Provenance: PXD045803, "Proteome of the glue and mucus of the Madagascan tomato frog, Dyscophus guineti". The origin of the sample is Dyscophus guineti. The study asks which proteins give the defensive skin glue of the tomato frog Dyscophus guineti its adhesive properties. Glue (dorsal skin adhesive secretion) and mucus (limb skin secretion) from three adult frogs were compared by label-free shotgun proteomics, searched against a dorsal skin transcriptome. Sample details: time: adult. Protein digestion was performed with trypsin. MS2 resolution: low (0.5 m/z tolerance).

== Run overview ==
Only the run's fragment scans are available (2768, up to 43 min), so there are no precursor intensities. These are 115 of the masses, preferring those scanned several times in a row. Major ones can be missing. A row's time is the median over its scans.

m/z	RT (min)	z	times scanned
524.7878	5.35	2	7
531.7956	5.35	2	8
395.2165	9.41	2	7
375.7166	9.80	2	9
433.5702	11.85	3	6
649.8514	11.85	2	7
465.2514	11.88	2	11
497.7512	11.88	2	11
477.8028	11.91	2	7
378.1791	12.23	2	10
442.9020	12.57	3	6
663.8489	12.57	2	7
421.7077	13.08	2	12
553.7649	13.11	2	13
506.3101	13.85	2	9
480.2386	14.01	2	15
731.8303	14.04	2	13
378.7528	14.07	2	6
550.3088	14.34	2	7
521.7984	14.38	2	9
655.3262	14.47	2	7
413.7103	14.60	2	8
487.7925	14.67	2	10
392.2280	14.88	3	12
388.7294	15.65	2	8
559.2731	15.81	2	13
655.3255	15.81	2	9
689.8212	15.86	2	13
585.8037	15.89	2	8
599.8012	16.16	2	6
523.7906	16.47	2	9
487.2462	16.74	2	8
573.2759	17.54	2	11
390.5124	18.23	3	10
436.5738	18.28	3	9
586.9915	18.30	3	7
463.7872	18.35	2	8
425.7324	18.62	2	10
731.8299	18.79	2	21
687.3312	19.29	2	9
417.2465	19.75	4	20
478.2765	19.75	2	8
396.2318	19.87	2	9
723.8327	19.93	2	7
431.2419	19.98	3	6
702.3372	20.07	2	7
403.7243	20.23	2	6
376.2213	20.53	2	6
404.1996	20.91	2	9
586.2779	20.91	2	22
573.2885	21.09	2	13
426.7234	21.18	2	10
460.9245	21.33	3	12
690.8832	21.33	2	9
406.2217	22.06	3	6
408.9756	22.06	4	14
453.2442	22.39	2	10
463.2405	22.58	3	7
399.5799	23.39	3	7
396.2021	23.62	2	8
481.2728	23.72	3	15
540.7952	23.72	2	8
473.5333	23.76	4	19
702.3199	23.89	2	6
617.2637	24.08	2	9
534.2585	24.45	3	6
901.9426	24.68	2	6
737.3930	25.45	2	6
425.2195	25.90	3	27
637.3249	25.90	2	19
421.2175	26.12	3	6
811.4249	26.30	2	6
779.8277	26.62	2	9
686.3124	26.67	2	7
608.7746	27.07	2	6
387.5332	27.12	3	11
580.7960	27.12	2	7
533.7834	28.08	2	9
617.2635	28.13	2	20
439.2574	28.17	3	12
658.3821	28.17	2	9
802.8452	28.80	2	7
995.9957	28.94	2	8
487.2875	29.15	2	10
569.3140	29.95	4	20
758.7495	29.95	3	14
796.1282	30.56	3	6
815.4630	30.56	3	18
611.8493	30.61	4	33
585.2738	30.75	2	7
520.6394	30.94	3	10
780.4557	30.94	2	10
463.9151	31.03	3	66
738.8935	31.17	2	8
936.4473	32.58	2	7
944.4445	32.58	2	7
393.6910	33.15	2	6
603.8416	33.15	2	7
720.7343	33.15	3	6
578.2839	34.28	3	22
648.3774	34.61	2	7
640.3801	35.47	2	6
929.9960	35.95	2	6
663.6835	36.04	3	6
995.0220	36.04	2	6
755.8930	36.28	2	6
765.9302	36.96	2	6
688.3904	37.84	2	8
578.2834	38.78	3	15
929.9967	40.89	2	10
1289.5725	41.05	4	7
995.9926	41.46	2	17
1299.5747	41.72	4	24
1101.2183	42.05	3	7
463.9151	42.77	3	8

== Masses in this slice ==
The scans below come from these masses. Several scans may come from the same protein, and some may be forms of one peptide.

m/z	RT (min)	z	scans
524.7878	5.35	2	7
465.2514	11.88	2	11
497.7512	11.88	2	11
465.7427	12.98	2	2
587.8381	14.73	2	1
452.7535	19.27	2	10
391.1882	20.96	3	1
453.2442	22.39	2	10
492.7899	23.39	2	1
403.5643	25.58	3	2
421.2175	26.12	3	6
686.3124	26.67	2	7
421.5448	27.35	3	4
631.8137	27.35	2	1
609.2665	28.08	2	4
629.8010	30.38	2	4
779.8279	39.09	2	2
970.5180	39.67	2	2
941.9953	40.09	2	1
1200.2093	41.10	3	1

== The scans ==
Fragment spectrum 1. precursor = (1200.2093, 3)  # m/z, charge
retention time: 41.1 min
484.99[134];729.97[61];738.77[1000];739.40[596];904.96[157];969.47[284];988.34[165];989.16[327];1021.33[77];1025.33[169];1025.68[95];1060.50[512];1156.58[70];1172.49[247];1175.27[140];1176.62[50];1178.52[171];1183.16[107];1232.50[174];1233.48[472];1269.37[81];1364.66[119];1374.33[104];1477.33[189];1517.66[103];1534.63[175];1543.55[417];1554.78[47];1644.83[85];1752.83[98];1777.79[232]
Labelled peaks: y8 1021.33, y11 +GPG 1232.50, y13^2 +PF 738.77, y22^2 1269.37, y9-H2O 1060.50, y13-H2O^2 729.97, b14-H2O 1644.83
Proposed peptide: NTC(+57.02)IQNSWGTEELELESMPFGPGDNFEVEIR (prob. 0.60); alternatively anything else (prob. 0.40)

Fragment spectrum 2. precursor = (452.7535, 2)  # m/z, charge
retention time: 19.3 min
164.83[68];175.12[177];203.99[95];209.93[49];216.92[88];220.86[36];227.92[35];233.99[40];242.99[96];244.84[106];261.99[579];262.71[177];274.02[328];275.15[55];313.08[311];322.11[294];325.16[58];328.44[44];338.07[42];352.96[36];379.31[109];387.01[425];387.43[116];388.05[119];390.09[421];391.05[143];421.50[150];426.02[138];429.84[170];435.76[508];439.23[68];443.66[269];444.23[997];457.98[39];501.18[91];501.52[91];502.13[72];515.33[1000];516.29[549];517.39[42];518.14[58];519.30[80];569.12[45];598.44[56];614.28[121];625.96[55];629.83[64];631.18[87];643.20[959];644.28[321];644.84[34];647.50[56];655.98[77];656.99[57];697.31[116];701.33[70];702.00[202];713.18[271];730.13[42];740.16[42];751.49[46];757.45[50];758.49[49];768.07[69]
Labelled peaks: y1 +R 175.12, y2 +V 274.02, y3 +I 387.01, y5 +GA 515.33, y6 +Q 643.20, y6^2 322.11, y7 +N 757.45, y7^2 379.31, b2 +FN 261.99, b3 +Q 390.09, b5 +GA 518.14, b6 +I 631.18, b2-NH3 244.84, b5-NH3 501.18, b6-NH3 614.28, b7-NH3 713.18, a2 233.99, p-H2O^2 443.66, b3 13C 391.05, y6 13C 644.28
Proposed peptide: FNQGAIVR (prob. 0.99)

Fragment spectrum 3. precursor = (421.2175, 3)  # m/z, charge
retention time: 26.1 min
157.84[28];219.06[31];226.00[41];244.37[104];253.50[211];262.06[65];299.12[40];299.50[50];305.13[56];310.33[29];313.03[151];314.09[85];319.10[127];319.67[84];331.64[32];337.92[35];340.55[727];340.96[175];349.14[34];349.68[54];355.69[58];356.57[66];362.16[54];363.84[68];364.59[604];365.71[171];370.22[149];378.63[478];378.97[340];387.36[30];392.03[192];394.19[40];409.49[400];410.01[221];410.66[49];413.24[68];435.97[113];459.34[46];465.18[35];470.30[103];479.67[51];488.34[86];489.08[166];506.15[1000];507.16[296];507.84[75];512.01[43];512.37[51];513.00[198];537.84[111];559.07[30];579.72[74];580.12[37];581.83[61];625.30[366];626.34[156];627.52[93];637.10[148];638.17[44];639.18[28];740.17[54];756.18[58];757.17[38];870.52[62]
Labelled peaks: y3 +GTK 305.13, y4 +S 392.03, y5 +N 506.15, y5^2 253.50, y6 +M 637.10, y6^2 319.10, b4 512.01, b5 +L 625.30, b5^2 313.03, b6 +M 756.18, b6^2 378.63, b7^2 +N 435.97, b9^2 +SG 507.84, b8-H2O^2 470.30, y9^2 or y5-NH3 489.08, y5 13C 507.16, b5 13C 626.34, y6 13C 638.17
Proposed peptide: FHINLMNSGTK (prob. 0.99)

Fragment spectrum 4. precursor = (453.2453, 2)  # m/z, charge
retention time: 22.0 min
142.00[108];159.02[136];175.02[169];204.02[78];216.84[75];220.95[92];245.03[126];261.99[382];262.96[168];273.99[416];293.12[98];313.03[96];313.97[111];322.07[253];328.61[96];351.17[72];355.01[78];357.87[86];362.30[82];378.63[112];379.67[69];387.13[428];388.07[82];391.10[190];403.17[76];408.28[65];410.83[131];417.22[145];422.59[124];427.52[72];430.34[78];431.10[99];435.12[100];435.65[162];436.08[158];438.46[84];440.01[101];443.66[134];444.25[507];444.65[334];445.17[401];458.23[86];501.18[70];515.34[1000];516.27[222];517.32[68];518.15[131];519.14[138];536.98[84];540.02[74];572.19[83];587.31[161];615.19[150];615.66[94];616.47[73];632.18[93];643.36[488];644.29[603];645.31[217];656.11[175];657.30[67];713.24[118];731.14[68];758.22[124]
Compared with scan 2, the neutral mass is about 0.98 Da heavier. Recurring here: that scan's y1, y2, y3, y5 and y6.
Labelled peaks: y1 +R 175.02, y2 +V 273.99, y3 +I 387.13, y4 +A 458.23, y5 +G 515.34, y6 +Q 643.36, y7 +N(+0.98) 758.22, b3 +FN(+0.98)Q 391.10, b5 +GA 519.14, b6 +I 632.18, b7 +V 731.14, b2-H2O 245.03, b4-NH3 431.10, b5-H2O 501.18, b6-NH3 615.19, b7-H2O 713.24, p-H2O^2 444.25, y3 13C 388.07, y5 13C 516.27
Proposed peptide: FN(+0.98)QGAIVR (prob. 0.50); alternatively FNQ(+0.98)GAIVR (prob. 0.50)
Localization is not certain.

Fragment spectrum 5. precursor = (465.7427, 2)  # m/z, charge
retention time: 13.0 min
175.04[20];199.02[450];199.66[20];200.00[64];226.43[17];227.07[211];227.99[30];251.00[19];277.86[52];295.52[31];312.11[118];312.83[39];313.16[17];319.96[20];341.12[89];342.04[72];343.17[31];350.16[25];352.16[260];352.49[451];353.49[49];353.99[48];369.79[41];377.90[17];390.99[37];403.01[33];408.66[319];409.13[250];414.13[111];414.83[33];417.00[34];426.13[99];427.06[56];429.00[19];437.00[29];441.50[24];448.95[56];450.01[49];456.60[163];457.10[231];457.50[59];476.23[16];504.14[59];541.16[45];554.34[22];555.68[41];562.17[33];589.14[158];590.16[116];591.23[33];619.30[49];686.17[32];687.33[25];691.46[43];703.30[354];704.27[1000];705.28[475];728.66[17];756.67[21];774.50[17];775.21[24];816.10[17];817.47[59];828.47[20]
Labelled peaks: y1 +R 175.04, y2 +H 312.11, y4 +YN(+0.98) 590.16, y4^2 295.52, y5 +N 704.27, y5^2 352.49, b2 +II 227.07, b3 +N 341.12, b4 +Y 504.14, b5 +N(+0.98) 619.30, y5-H2O 686.17, a2 199.02, y3-H2O or y6^2 409.13, p-H2O^2 456.60, y5 13C 705.28
Proposed peptide: IINYN(+0.98)HR (prob. 0.65); alternatively IIN(+0.98)YNHR (prob. 0.30)
Localization is not certain.

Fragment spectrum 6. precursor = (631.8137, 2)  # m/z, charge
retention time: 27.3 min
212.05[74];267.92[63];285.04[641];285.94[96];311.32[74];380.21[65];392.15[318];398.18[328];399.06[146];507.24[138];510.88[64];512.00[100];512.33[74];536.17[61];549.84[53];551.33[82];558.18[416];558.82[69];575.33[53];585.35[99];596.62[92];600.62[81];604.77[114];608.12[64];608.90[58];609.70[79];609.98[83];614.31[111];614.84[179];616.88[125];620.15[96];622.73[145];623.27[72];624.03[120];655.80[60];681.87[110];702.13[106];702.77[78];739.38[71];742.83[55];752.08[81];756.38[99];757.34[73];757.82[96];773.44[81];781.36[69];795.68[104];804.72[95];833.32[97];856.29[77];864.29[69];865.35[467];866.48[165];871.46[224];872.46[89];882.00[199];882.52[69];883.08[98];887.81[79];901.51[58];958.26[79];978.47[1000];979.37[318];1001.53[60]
Against scan 3, this peptide measures about 0.98 Da heavier. Recurring here: scan 3's b4, b6 and y4.
Labelled peaks: y4 392.15, y5 +N(+0.98) 507.24, y8 +NLM 865.35, y9 +I 978.47, y10^2 +H 558.18, b2 +FH 285.04, b3 +I 398.18, b4 +N 512.33, b6 +LM 756.38, b7 +N(+0.98) 871.46, b3-H2O 380.21, b6-NH3 739.38, p-H2O^2 622.73, y8 13C 866.48, b7 13C 872.46, y9 13C 979.37
Proposed peptide: FHINLMN(+0.98)SGTK (prob. 0.98)

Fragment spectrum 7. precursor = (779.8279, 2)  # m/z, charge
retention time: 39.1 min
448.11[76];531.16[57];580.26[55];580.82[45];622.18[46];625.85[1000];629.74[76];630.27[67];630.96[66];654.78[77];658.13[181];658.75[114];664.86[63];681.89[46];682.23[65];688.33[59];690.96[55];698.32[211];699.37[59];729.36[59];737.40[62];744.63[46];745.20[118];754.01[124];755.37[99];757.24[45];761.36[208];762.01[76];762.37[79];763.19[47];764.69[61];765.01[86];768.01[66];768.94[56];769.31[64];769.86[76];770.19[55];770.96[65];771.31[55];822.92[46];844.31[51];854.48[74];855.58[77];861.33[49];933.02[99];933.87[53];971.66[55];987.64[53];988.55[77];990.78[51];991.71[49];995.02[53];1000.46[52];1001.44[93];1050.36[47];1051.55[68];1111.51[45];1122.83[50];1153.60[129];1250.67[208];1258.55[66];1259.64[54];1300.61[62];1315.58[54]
Labelled peaks: y4 448.11, y6 +YS 698.32, y8 +GV 854.48, y9 +F 1001.44, y11 +PC(+57.02) 1258.55, y12 +G 1315.58, y12^2 658.13, b8 861.33, b10 +YS 1111.51, b6-NH3 688.33, b7-NH3 745.20, b8-NH3 844.31, y6 13C 699.37, y11 13C 1259.64
Proposed peptide: NEGPC(+57.02)FGVYSN(+0.98)GEK (prob. 0.95)

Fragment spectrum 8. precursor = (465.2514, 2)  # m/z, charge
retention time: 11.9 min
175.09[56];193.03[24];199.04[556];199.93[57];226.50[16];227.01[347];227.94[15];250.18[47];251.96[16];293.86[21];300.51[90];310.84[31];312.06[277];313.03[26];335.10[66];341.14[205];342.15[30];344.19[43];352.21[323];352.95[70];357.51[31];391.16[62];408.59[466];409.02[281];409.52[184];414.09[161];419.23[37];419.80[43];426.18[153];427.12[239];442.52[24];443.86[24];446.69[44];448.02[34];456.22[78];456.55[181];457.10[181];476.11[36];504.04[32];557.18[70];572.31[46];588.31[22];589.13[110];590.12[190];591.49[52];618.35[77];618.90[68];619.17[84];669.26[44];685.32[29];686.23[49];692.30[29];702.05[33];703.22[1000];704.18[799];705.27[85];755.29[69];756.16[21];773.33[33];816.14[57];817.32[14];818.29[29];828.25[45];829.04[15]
Labelled peaks: y1 +R 175.09, y2 +H 312.06, y3 +N 426.18, y4 +Y 589.13, y5 +N 703.22, y5^2 352.21, y6^2 +I 408.59, b2 +II 227.01, b3 +N 341.14, b5 +YN 618.35, b6 +H 755.29, y5-NH3 686.23, a2 199.04, b6 13C 756.16
Proposed peptide: IINYNHR (prob. 0.99)

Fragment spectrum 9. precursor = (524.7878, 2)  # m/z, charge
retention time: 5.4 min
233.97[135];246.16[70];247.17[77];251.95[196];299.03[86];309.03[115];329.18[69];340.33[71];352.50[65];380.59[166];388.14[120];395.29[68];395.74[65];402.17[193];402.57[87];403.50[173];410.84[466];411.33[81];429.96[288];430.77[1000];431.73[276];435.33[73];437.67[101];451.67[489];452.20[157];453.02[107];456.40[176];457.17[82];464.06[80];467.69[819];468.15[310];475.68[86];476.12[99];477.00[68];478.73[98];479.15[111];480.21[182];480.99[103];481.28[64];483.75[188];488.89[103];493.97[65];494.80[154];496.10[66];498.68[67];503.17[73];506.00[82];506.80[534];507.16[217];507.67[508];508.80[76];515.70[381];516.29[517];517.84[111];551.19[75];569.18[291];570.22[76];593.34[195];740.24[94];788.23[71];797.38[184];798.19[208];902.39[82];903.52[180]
Labelled peaks: y2 +VK 246.16, y4 +PH 480.21, y5 +L 593.34, y6 +F 740.24, y7 +G 797.38, y8^2 +H 467.69, b3 +GGH 251.95, b4 +G 309.03, b6 +FL 569.18, b9 +PHV 902.39, b9^2 451.67, b3-H2O 233.97, b6-H2O 551.19, p-H2O^2 515.70, b6 13C 570.22
Proposed peptide: GGHGFLPHVK (prob. 0.99)

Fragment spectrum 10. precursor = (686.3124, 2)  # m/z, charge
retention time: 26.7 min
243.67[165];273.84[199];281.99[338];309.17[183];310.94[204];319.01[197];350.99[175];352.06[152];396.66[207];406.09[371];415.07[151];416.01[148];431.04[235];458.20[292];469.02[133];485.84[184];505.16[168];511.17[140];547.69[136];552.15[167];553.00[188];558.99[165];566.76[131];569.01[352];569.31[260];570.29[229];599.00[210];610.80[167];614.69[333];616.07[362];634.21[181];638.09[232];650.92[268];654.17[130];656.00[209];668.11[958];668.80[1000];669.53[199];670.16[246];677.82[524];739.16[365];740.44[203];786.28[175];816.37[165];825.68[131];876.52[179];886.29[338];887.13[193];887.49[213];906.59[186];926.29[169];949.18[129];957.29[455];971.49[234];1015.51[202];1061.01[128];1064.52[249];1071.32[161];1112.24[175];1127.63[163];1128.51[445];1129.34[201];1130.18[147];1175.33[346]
Labelled peaks: y3 +N(+0.98)GK 319.01, y4 +S 406.09, y5 +Y 569.01, y7 +GI 739.16, y8 +F 886.29, y9 +A 957.29, y10 +N 1071.32, y11 +G 1128.51, b4 415.07, y5-NH3 552.15, b5-NH3 469.02, b6-NH3 616.07, b8-NH3 786.28, a5 458.20, y8 13C 887.13, y11 13C 1129.34
Proposed peptide: NEGNAFGIYSN(+0.98)GK (prob. 0.95)

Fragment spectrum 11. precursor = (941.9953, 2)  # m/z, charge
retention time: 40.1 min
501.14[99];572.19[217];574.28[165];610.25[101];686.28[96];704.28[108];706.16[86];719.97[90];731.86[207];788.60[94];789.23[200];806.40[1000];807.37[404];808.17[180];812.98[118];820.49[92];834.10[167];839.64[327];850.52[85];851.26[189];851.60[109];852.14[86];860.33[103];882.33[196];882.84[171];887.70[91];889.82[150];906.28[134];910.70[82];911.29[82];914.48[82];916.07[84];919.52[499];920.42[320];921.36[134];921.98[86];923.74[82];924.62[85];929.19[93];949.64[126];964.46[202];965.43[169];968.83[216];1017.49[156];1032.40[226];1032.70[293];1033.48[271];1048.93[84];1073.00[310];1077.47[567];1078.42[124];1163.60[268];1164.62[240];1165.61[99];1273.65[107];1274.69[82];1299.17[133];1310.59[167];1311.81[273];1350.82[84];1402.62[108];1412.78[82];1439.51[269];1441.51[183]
Labelled peaks: -
Proposed peptide: no confident match

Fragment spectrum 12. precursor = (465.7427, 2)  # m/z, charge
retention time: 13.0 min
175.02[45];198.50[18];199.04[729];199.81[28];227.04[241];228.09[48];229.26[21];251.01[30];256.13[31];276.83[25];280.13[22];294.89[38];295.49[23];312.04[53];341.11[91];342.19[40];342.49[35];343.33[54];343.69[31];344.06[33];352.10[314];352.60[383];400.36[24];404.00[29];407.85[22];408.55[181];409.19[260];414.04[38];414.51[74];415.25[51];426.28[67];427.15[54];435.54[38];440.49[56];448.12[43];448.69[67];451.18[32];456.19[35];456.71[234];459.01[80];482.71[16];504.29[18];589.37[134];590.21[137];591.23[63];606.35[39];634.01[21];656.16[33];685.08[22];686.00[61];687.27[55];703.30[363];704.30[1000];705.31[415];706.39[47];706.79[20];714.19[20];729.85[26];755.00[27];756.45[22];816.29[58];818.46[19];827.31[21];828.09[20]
Compared with scan 8, the neutral mass is about 0.98 Da heavier. Shared peaks include that scan's b2, b3, y1, y2 and y5^2.
Labelled peaks: y1 +R 175.02, y2 +H 312.04, y3 +N(+0.98) 427.15, y4 +Y 590.21, y5 +N 704.30, y5^2 352.60, b2 +II 227.04, b3 +N 341.11, b4 +Y 504.29, a2 199.04, y6^2 or y3-H2O 409.19, p-H2O^2 456.71, y5 13C 705.31
Proposed peptide: IINYN(+0.98)HR (prob. 0.85); alternatively IIN(+0.98)YNHR (prob. 0.10)
Localization is not certain.

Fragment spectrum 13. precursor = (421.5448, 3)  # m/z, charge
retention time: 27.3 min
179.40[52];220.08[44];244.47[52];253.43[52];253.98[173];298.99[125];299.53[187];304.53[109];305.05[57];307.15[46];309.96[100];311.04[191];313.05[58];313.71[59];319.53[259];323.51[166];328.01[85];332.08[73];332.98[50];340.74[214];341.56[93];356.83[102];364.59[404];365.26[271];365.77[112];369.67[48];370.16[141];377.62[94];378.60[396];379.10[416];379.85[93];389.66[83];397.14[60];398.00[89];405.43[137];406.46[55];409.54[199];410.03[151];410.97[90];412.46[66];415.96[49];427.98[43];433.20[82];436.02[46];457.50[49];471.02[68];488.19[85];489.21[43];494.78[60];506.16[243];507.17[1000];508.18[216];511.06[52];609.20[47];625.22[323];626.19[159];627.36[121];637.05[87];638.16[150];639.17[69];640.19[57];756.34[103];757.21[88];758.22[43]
Same neutral mass as scan 6, in a different charge state and at about the same time. The peaks in common include that scan's b3, b6 and y5.
Labelled peaks: y3 +GTK 305.05, y5 +N(+0.98)S 507.17, y5^2 253.98, y6 +M 638.16, y6^2 319.53, y8^2 +NL 433.20, b3 +FHI 398.00, b5 +NL 625.22, b5^2 313.05, b6 +M 756.34, b6^2 379.10, b5 13C 626.19, y6 13C 639.17
Proposed peptide: FHINLMN(+0.98)SGTK (prob. 0.50); alternatively FHIN(+0.98)LMNSGTK (prob. 0.35)
Localization is not certain.

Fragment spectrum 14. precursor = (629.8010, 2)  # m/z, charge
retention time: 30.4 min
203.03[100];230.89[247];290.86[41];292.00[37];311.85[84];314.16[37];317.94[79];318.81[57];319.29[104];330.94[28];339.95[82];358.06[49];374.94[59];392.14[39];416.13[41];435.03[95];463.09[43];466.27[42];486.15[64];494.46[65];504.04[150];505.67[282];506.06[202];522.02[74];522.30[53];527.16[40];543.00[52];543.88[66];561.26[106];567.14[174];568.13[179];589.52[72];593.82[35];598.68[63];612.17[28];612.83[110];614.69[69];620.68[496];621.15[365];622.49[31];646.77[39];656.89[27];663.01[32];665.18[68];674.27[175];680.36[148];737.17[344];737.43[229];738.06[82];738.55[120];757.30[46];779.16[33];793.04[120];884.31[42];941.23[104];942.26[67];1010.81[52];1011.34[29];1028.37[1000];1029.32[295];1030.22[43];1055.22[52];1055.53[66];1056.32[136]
Labelled peaks: y4 466.27, y5 +T 567.14, y6 +I 680.36, y7 +G 737.17, y8 +F 884.31, y9 +G 941.23, y10 +S 1028.37, b2 +TE 230.89, b3 +S 317.94, b4 +G 374.94, b5 +F 522.02, b8 +GIT 793.04, b10 +FN(+0.98) 1055.53, y10-NH3 1011.34, y10-H2O^2 505.67, b5-H2O 504.04, b6-H2O 561.26, b7-H2O 674.27, a2 203.03, p-H2O^2 620.68, y9 13C 942.26, y10 13C 1029.32
Proposed peptide: TESGFGITFN(+0.98)GK (prob. 0.98)

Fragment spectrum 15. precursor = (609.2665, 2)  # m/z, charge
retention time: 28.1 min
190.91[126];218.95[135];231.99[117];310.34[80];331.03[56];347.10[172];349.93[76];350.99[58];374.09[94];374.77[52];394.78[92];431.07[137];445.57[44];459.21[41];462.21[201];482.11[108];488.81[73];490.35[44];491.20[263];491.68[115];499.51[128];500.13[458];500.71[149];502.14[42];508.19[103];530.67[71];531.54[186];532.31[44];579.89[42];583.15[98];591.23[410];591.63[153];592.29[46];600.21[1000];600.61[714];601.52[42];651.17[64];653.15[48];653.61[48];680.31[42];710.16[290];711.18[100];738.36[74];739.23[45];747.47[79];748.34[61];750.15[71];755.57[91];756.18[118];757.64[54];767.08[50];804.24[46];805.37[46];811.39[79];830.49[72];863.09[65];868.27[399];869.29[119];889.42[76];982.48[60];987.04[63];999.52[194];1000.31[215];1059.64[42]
Labelled peaks: y2 +GR 231.99, y3 +N(+0.98) 347.10, y4 +D 462.21, y6 +TF 710.16, y7 +T 811.39, y8 +G 868.27, y9 +M 999.52, y9^2 500.13, b2 +AF 218.95, b3 +M 349.93, b5 +GT 508.19, b7 +TF 756.18, b6-H2O 591.23, b7-H2O 738.36, a2 190.91, p-H2O^2 600.21, y6 13C 711.18, b7-H2O 13C 739.23, y8 13C 869.29
Proposed peptide: AFMGTTFDN(+0.98)GR (prob. 0.95)

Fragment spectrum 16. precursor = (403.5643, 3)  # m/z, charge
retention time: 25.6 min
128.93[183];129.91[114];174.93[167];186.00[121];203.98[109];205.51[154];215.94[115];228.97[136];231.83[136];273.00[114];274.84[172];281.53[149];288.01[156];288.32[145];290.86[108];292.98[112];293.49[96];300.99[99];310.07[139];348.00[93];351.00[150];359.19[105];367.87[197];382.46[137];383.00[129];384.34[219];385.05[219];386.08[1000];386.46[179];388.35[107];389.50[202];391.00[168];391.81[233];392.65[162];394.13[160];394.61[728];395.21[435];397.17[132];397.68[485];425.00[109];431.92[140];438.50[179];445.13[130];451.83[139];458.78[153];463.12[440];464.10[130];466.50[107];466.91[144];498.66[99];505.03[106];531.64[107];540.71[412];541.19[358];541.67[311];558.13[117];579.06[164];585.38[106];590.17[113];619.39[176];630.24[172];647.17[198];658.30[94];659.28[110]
Labelled peaks: y4 463.12, y5^2 +V 281.53, y6 +G 619.39, y6^2 310.07, y10^2 540.71, b5 590.17, b6 +G 647.17, b4-H2O 386.08, b10^2 or y10-H2O^2 531.64, p-H2O^3 397.68, y4 13C 464.10
Proposed peptide: KAFGWGVSTKK (prob. 0.99)

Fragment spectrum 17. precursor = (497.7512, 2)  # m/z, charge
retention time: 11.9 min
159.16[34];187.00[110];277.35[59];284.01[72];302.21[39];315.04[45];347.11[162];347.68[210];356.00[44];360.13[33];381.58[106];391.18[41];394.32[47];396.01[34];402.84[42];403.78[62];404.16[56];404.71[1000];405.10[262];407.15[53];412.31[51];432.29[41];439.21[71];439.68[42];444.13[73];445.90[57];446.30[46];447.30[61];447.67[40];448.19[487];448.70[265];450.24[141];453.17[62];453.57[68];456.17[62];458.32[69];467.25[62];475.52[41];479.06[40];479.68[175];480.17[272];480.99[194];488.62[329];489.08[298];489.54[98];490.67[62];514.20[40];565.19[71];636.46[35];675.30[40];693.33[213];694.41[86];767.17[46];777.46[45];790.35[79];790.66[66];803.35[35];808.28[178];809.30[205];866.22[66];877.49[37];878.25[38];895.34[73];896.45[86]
Labelled peaks: y3 +RFK 450.24, y4 +D 565.19, y6 +GA 693.33, y6^2 347.11, y7 +N(+0.98) 808.28, y7^2 404.71, y8 +S 895.34, y8^2 448.19, b2 +VS 187.00, y6-H2O 675.30, y7-H2O 790.35, b3-H2O 284.01, p-H2O^2 488.62, y6 13C 694.41
Proposed peptide: VSN(+0.98)GADRFK (prob. 0.99)

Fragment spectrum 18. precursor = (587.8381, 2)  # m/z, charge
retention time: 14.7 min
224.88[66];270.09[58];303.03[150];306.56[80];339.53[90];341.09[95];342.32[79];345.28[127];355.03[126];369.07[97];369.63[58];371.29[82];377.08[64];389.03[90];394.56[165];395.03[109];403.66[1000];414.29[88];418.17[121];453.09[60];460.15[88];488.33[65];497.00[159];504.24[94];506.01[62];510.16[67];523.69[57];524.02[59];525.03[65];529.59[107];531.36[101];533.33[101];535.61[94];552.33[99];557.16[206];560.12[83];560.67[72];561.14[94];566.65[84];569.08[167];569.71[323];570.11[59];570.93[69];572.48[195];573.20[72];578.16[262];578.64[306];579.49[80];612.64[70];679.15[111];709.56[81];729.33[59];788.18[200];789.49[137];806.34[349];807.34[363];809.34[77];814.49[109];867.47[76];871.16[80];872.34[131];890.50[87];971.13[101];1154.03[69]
Labelled peaks: y2 +RK 303.03, y3 +D 418.17, y5^2 +GH 306.56, y6^2 +P 355.03, y7 +P 806.34, y7^2 403.66, y8^2 +V 453.09, y10^2 +GV 531.36, b3 +LGV 270.09, b4 +V 369.07, b9 872.34, a4 341.09, a8 729.33, p-H2O^2 578.64
Proposed peptide: LGVVPPGHDRK (prob. 0.99)

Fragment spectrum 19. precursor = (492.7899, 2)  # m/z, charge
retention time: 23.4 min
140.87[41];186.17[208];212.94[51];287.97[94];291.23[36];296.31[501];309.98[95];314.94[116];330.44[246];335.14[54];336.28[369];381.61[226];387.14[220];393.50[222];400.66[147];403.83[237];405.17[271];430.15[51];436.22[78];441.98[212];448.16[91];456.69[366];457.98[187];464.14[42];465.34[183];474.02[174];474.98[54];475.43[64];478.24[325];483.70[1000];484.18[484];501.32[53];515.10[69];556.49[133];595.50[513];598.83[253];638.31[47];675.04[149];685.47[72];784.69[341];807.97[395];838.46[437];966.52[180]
Labelled peaks: -
Proposed peptide: no peptide assigned

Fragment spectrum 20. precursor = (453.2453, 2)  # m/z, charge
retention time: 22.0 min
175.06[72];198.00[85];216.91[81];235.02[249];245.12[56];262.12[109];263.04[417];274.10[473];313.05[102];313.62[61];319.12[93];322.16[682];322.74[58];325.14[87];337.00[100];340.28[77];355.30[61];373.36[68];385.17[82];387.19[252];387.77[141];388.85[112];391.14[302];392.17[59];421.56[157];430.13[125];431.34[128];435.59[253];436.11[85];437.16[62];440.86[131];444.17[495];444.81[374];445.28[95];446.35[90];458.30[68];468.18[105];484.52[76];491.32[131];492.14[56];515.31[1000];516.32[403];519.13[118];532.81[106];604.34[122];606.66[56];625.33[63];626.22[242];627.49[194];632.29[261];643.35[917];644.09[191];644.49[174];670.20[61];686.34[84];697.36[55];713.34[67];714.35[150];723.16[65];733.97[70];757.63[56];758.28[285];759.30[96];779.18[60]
Relative to scan 2, the neutral mass is about 0.98 Da heavier. Recurring here: that scan's y1, y2, y3, y5, y6 and y6^2.
Labelled peaks: y1 +R 175.06, y2 +V 274.10, y3 +I 387.19, y4 +A 458.30, y5 +G 515.31, y6 +Q 643.35, y6^2 322.16, y7 +N(+0.98) 758.28, b2 +FN(+0.98) 263.04, b3 +Q 391.14, b5 +GA 519.13, b6 +I 632.29, y6-H2O 625.33, b2-H2O 245.12, b4-H2O 430.13, b7-H2O 713.34, b7-NH3 714.35, a2 235.02, p-H2O^2 444.17, b3 13C 392.17, y5 13C 516.32, y7 13C 759.30
Proposed peptide: FN(+0.98)QGAIVR (prob. 0.90); alternatively FNQ(+0.98)GAIVR (prob. 0.10)
Localization is not certain.

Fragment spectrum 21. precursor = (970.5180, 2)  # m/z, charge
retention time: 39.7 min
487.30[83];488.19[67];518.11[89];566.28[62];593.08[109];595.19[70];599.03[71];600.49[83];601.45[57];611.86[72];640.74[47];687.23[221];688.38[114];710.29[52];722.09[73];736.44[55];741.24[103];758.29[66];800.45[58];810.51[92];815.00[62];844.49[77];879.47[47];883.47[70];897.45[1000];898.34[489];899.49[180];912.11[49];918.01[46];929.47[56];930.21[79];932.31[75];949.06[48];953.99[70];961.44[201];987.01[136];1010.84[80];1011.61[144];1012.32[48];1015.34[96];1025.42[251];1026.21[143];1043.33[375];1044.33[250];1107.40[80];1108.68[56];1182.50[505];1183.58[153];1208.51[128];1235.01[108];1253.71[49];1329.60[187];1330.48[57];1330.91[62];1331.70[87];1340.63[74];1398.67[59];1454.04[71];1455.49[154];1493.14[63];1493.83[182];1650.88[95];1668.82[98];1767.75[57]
Labelled peaks: -
Proposed peptide: unassigned

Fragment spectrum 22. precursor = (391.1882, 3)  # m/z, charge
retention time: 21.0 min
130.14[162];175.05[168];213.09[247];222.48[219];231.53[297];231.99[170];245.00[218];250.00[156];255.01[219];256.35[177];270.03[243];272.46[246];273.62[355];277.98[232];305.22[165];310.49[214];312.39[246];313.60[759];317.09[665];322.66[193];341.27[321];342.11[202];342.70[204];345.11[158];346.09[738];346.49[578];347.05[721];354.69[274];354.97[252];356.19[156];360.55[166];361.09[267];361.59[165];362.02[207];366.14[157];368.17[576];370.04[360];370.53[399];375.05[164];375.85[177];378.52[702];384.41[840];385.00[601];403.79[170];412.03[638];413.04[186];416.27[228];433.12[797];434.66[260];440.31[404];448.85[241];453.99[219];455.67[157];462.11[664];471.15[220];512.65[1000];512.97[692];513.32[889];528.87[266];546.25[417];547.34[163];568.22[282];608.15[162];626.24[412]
Labelled peaks: y1 +R 175.05, y3 +EE 433.12, y4 +I 546.25, y5^2 +S 317.09, b5^2 270.03, b6 +S 626.24, b6^2 313.60, b7^2 +I 370.53, b8^2 +E 434.66, y4 13C 547.34
Proposed peptide: HGGTWSIEER (prob. 0.95)

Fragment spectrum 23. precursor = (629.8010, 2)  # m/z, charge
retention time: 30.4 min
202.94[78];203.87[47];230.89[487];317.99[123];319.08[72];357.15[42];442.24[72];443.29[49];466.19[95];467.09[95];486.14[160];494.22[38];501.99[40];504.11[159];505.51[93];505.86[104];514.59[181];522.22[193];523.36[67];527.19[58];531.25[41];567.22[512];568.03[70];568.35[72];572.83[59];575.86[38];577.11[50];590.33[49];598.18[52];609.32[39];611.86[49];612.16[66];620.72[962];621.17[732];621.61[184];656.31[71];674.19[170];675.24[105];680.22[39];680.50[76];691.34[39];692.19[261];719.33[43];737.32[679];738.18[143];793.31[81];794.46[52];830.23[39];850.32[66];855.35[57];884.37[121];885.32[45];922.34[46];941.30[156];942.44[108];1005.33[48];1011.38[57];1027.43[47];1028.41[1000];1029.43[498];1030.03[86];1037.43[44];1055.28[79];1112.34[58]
The same precursor as scan 14 and at about the same time. Recurring here: scan 14's b10, y4, y5, y6, y7, y8, y9 and y10.
Labelled peaks: y3 +N(+0.98)GK 319.08, y4 +F 466.19, y5 +T 567.22, y6 +I 680.22, y7 +G 737.32, y8 +F 884.37, y9 +G 941.30, y10 +S 1028.41, y10^2 514.59, b2 +TE 230.89, b3 +S 317.99, b5 +GF 522.22, b7 +GI 692.19, b8 +T 793.31, b10 +FN(+0.98) 1055.28, b11 +G 1112.34, y7-H2O 719.33, y10-NH3 1011.38, y10-H2O^2 505.86, b4-H2O 357.15, b5-H2O 504.11, b7-H2O 674.19, b9-H2O 922.34, b10-H2O 1037.43, a2 202.94, a5 494.22, a10 1027.43, p-H2O^2 620.72, b5 13C 523.36, y5 13C 568.03, y7 13C 738.18, b8 13C 794.46, y8 13C 885.32, y9 13C 942.44, y10 13C 1029.43
Proposed peptide: TESGFGITFN(+0.98)GK (prob. 0.99)

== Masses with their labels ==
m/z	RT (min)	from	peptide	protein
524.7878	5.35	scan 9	GGHGFLPHVK	PRIT domain-containing protein (A0AAU7BBB6)
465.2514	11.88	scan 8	IINYNHR	Galectin (A0AAU7BBE0)
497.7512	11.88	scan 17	VSN(+0.98)GADRFK	Galectin (A0AAU7BBE0)
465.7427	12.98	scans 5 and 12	IINYN(+0.98)HR (site uncertain)	Galectin (A0AAU7BBE0)
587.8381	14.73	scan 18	LGVVPPGHDRK	PRIT domain-containing protein (A0AAU7BBB6)
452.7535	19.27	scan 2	FNQGAIVR	Galectin (A0AAU7BBE0)
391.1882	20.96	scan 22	HGGTWSIEER	Galectin (A0AAU7BBU7)
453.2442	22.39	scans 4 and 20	FN(+0.98)QGAIVR (site uncertain)	Galectin (A0AAU7BBE0)
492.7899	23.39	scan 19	not assigned	-
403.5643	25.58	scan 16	KAFGWGVSTKK	PRIT domain-containing protein (A0AAU7BBB6)
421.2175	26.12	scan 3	FHINLMNSGTK	Galectin (A0AAU7BBU7)
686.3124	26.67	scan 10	NEGNAFGIYSN(+0.98)GK	Galectin (A0AAU7BBU7)
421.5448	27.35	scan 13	FHINLMN(+0.98)SGTK (site uncertain)	Galectin (A0AAU7BBU7)
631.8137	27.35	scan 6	FHINLMN(+0.98)SGTK	Galectin (A0AAU7BBU7)
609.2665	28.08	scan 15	AFMGTTFDN(+0.98)GR	Galectin (A0AAU7BBE0)
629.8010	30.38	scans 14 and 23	TESGFGITFN(+0.98)GK	PRIT domain-containing protein (A0AAU7BBB6)
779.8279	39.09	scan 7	NEGPC(+57.02)FGVYSN(+0.98)GEK	Galectin (A0AAU7BBE0)
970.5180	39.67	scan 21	not assigned	-
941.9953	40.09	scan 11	not assigned	-
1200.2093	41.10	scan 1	NTC(+57.02)IQNSWGTEELELESMPFGPGDNFEVEIR (uncertain)	Galectin (A0AAU7BBE0), if the peptide is right

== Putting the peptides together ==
- Scans 2, 4, 5, 7, 8, 12, 15, 17 and 20: 5 peptides of Galectin (A0AAU7BBE0, Dyscophus guineti). These scans cover residues 19-29, 37-45, 64-71 and 103-123 of its 145 residues. Scan 1 may belong here too.
- Scans 3, 6, 10, 13 and 22: 3 peptides of Galectin (A0AAU7BBU7, Dyscophus guineti). These scans cover residues 44-54, 75-84 and 103-115 of its 145 residues.
- Scans 9, 14, 16, 18 and 23: 4 peptides of PRIT domain-containing protein (A0AAU7BBB6, Dyscophus guineti). These scans cover residues 2971-2982, 3114-3124, 3127-3136 and 3204-3214 of its 3243 residues.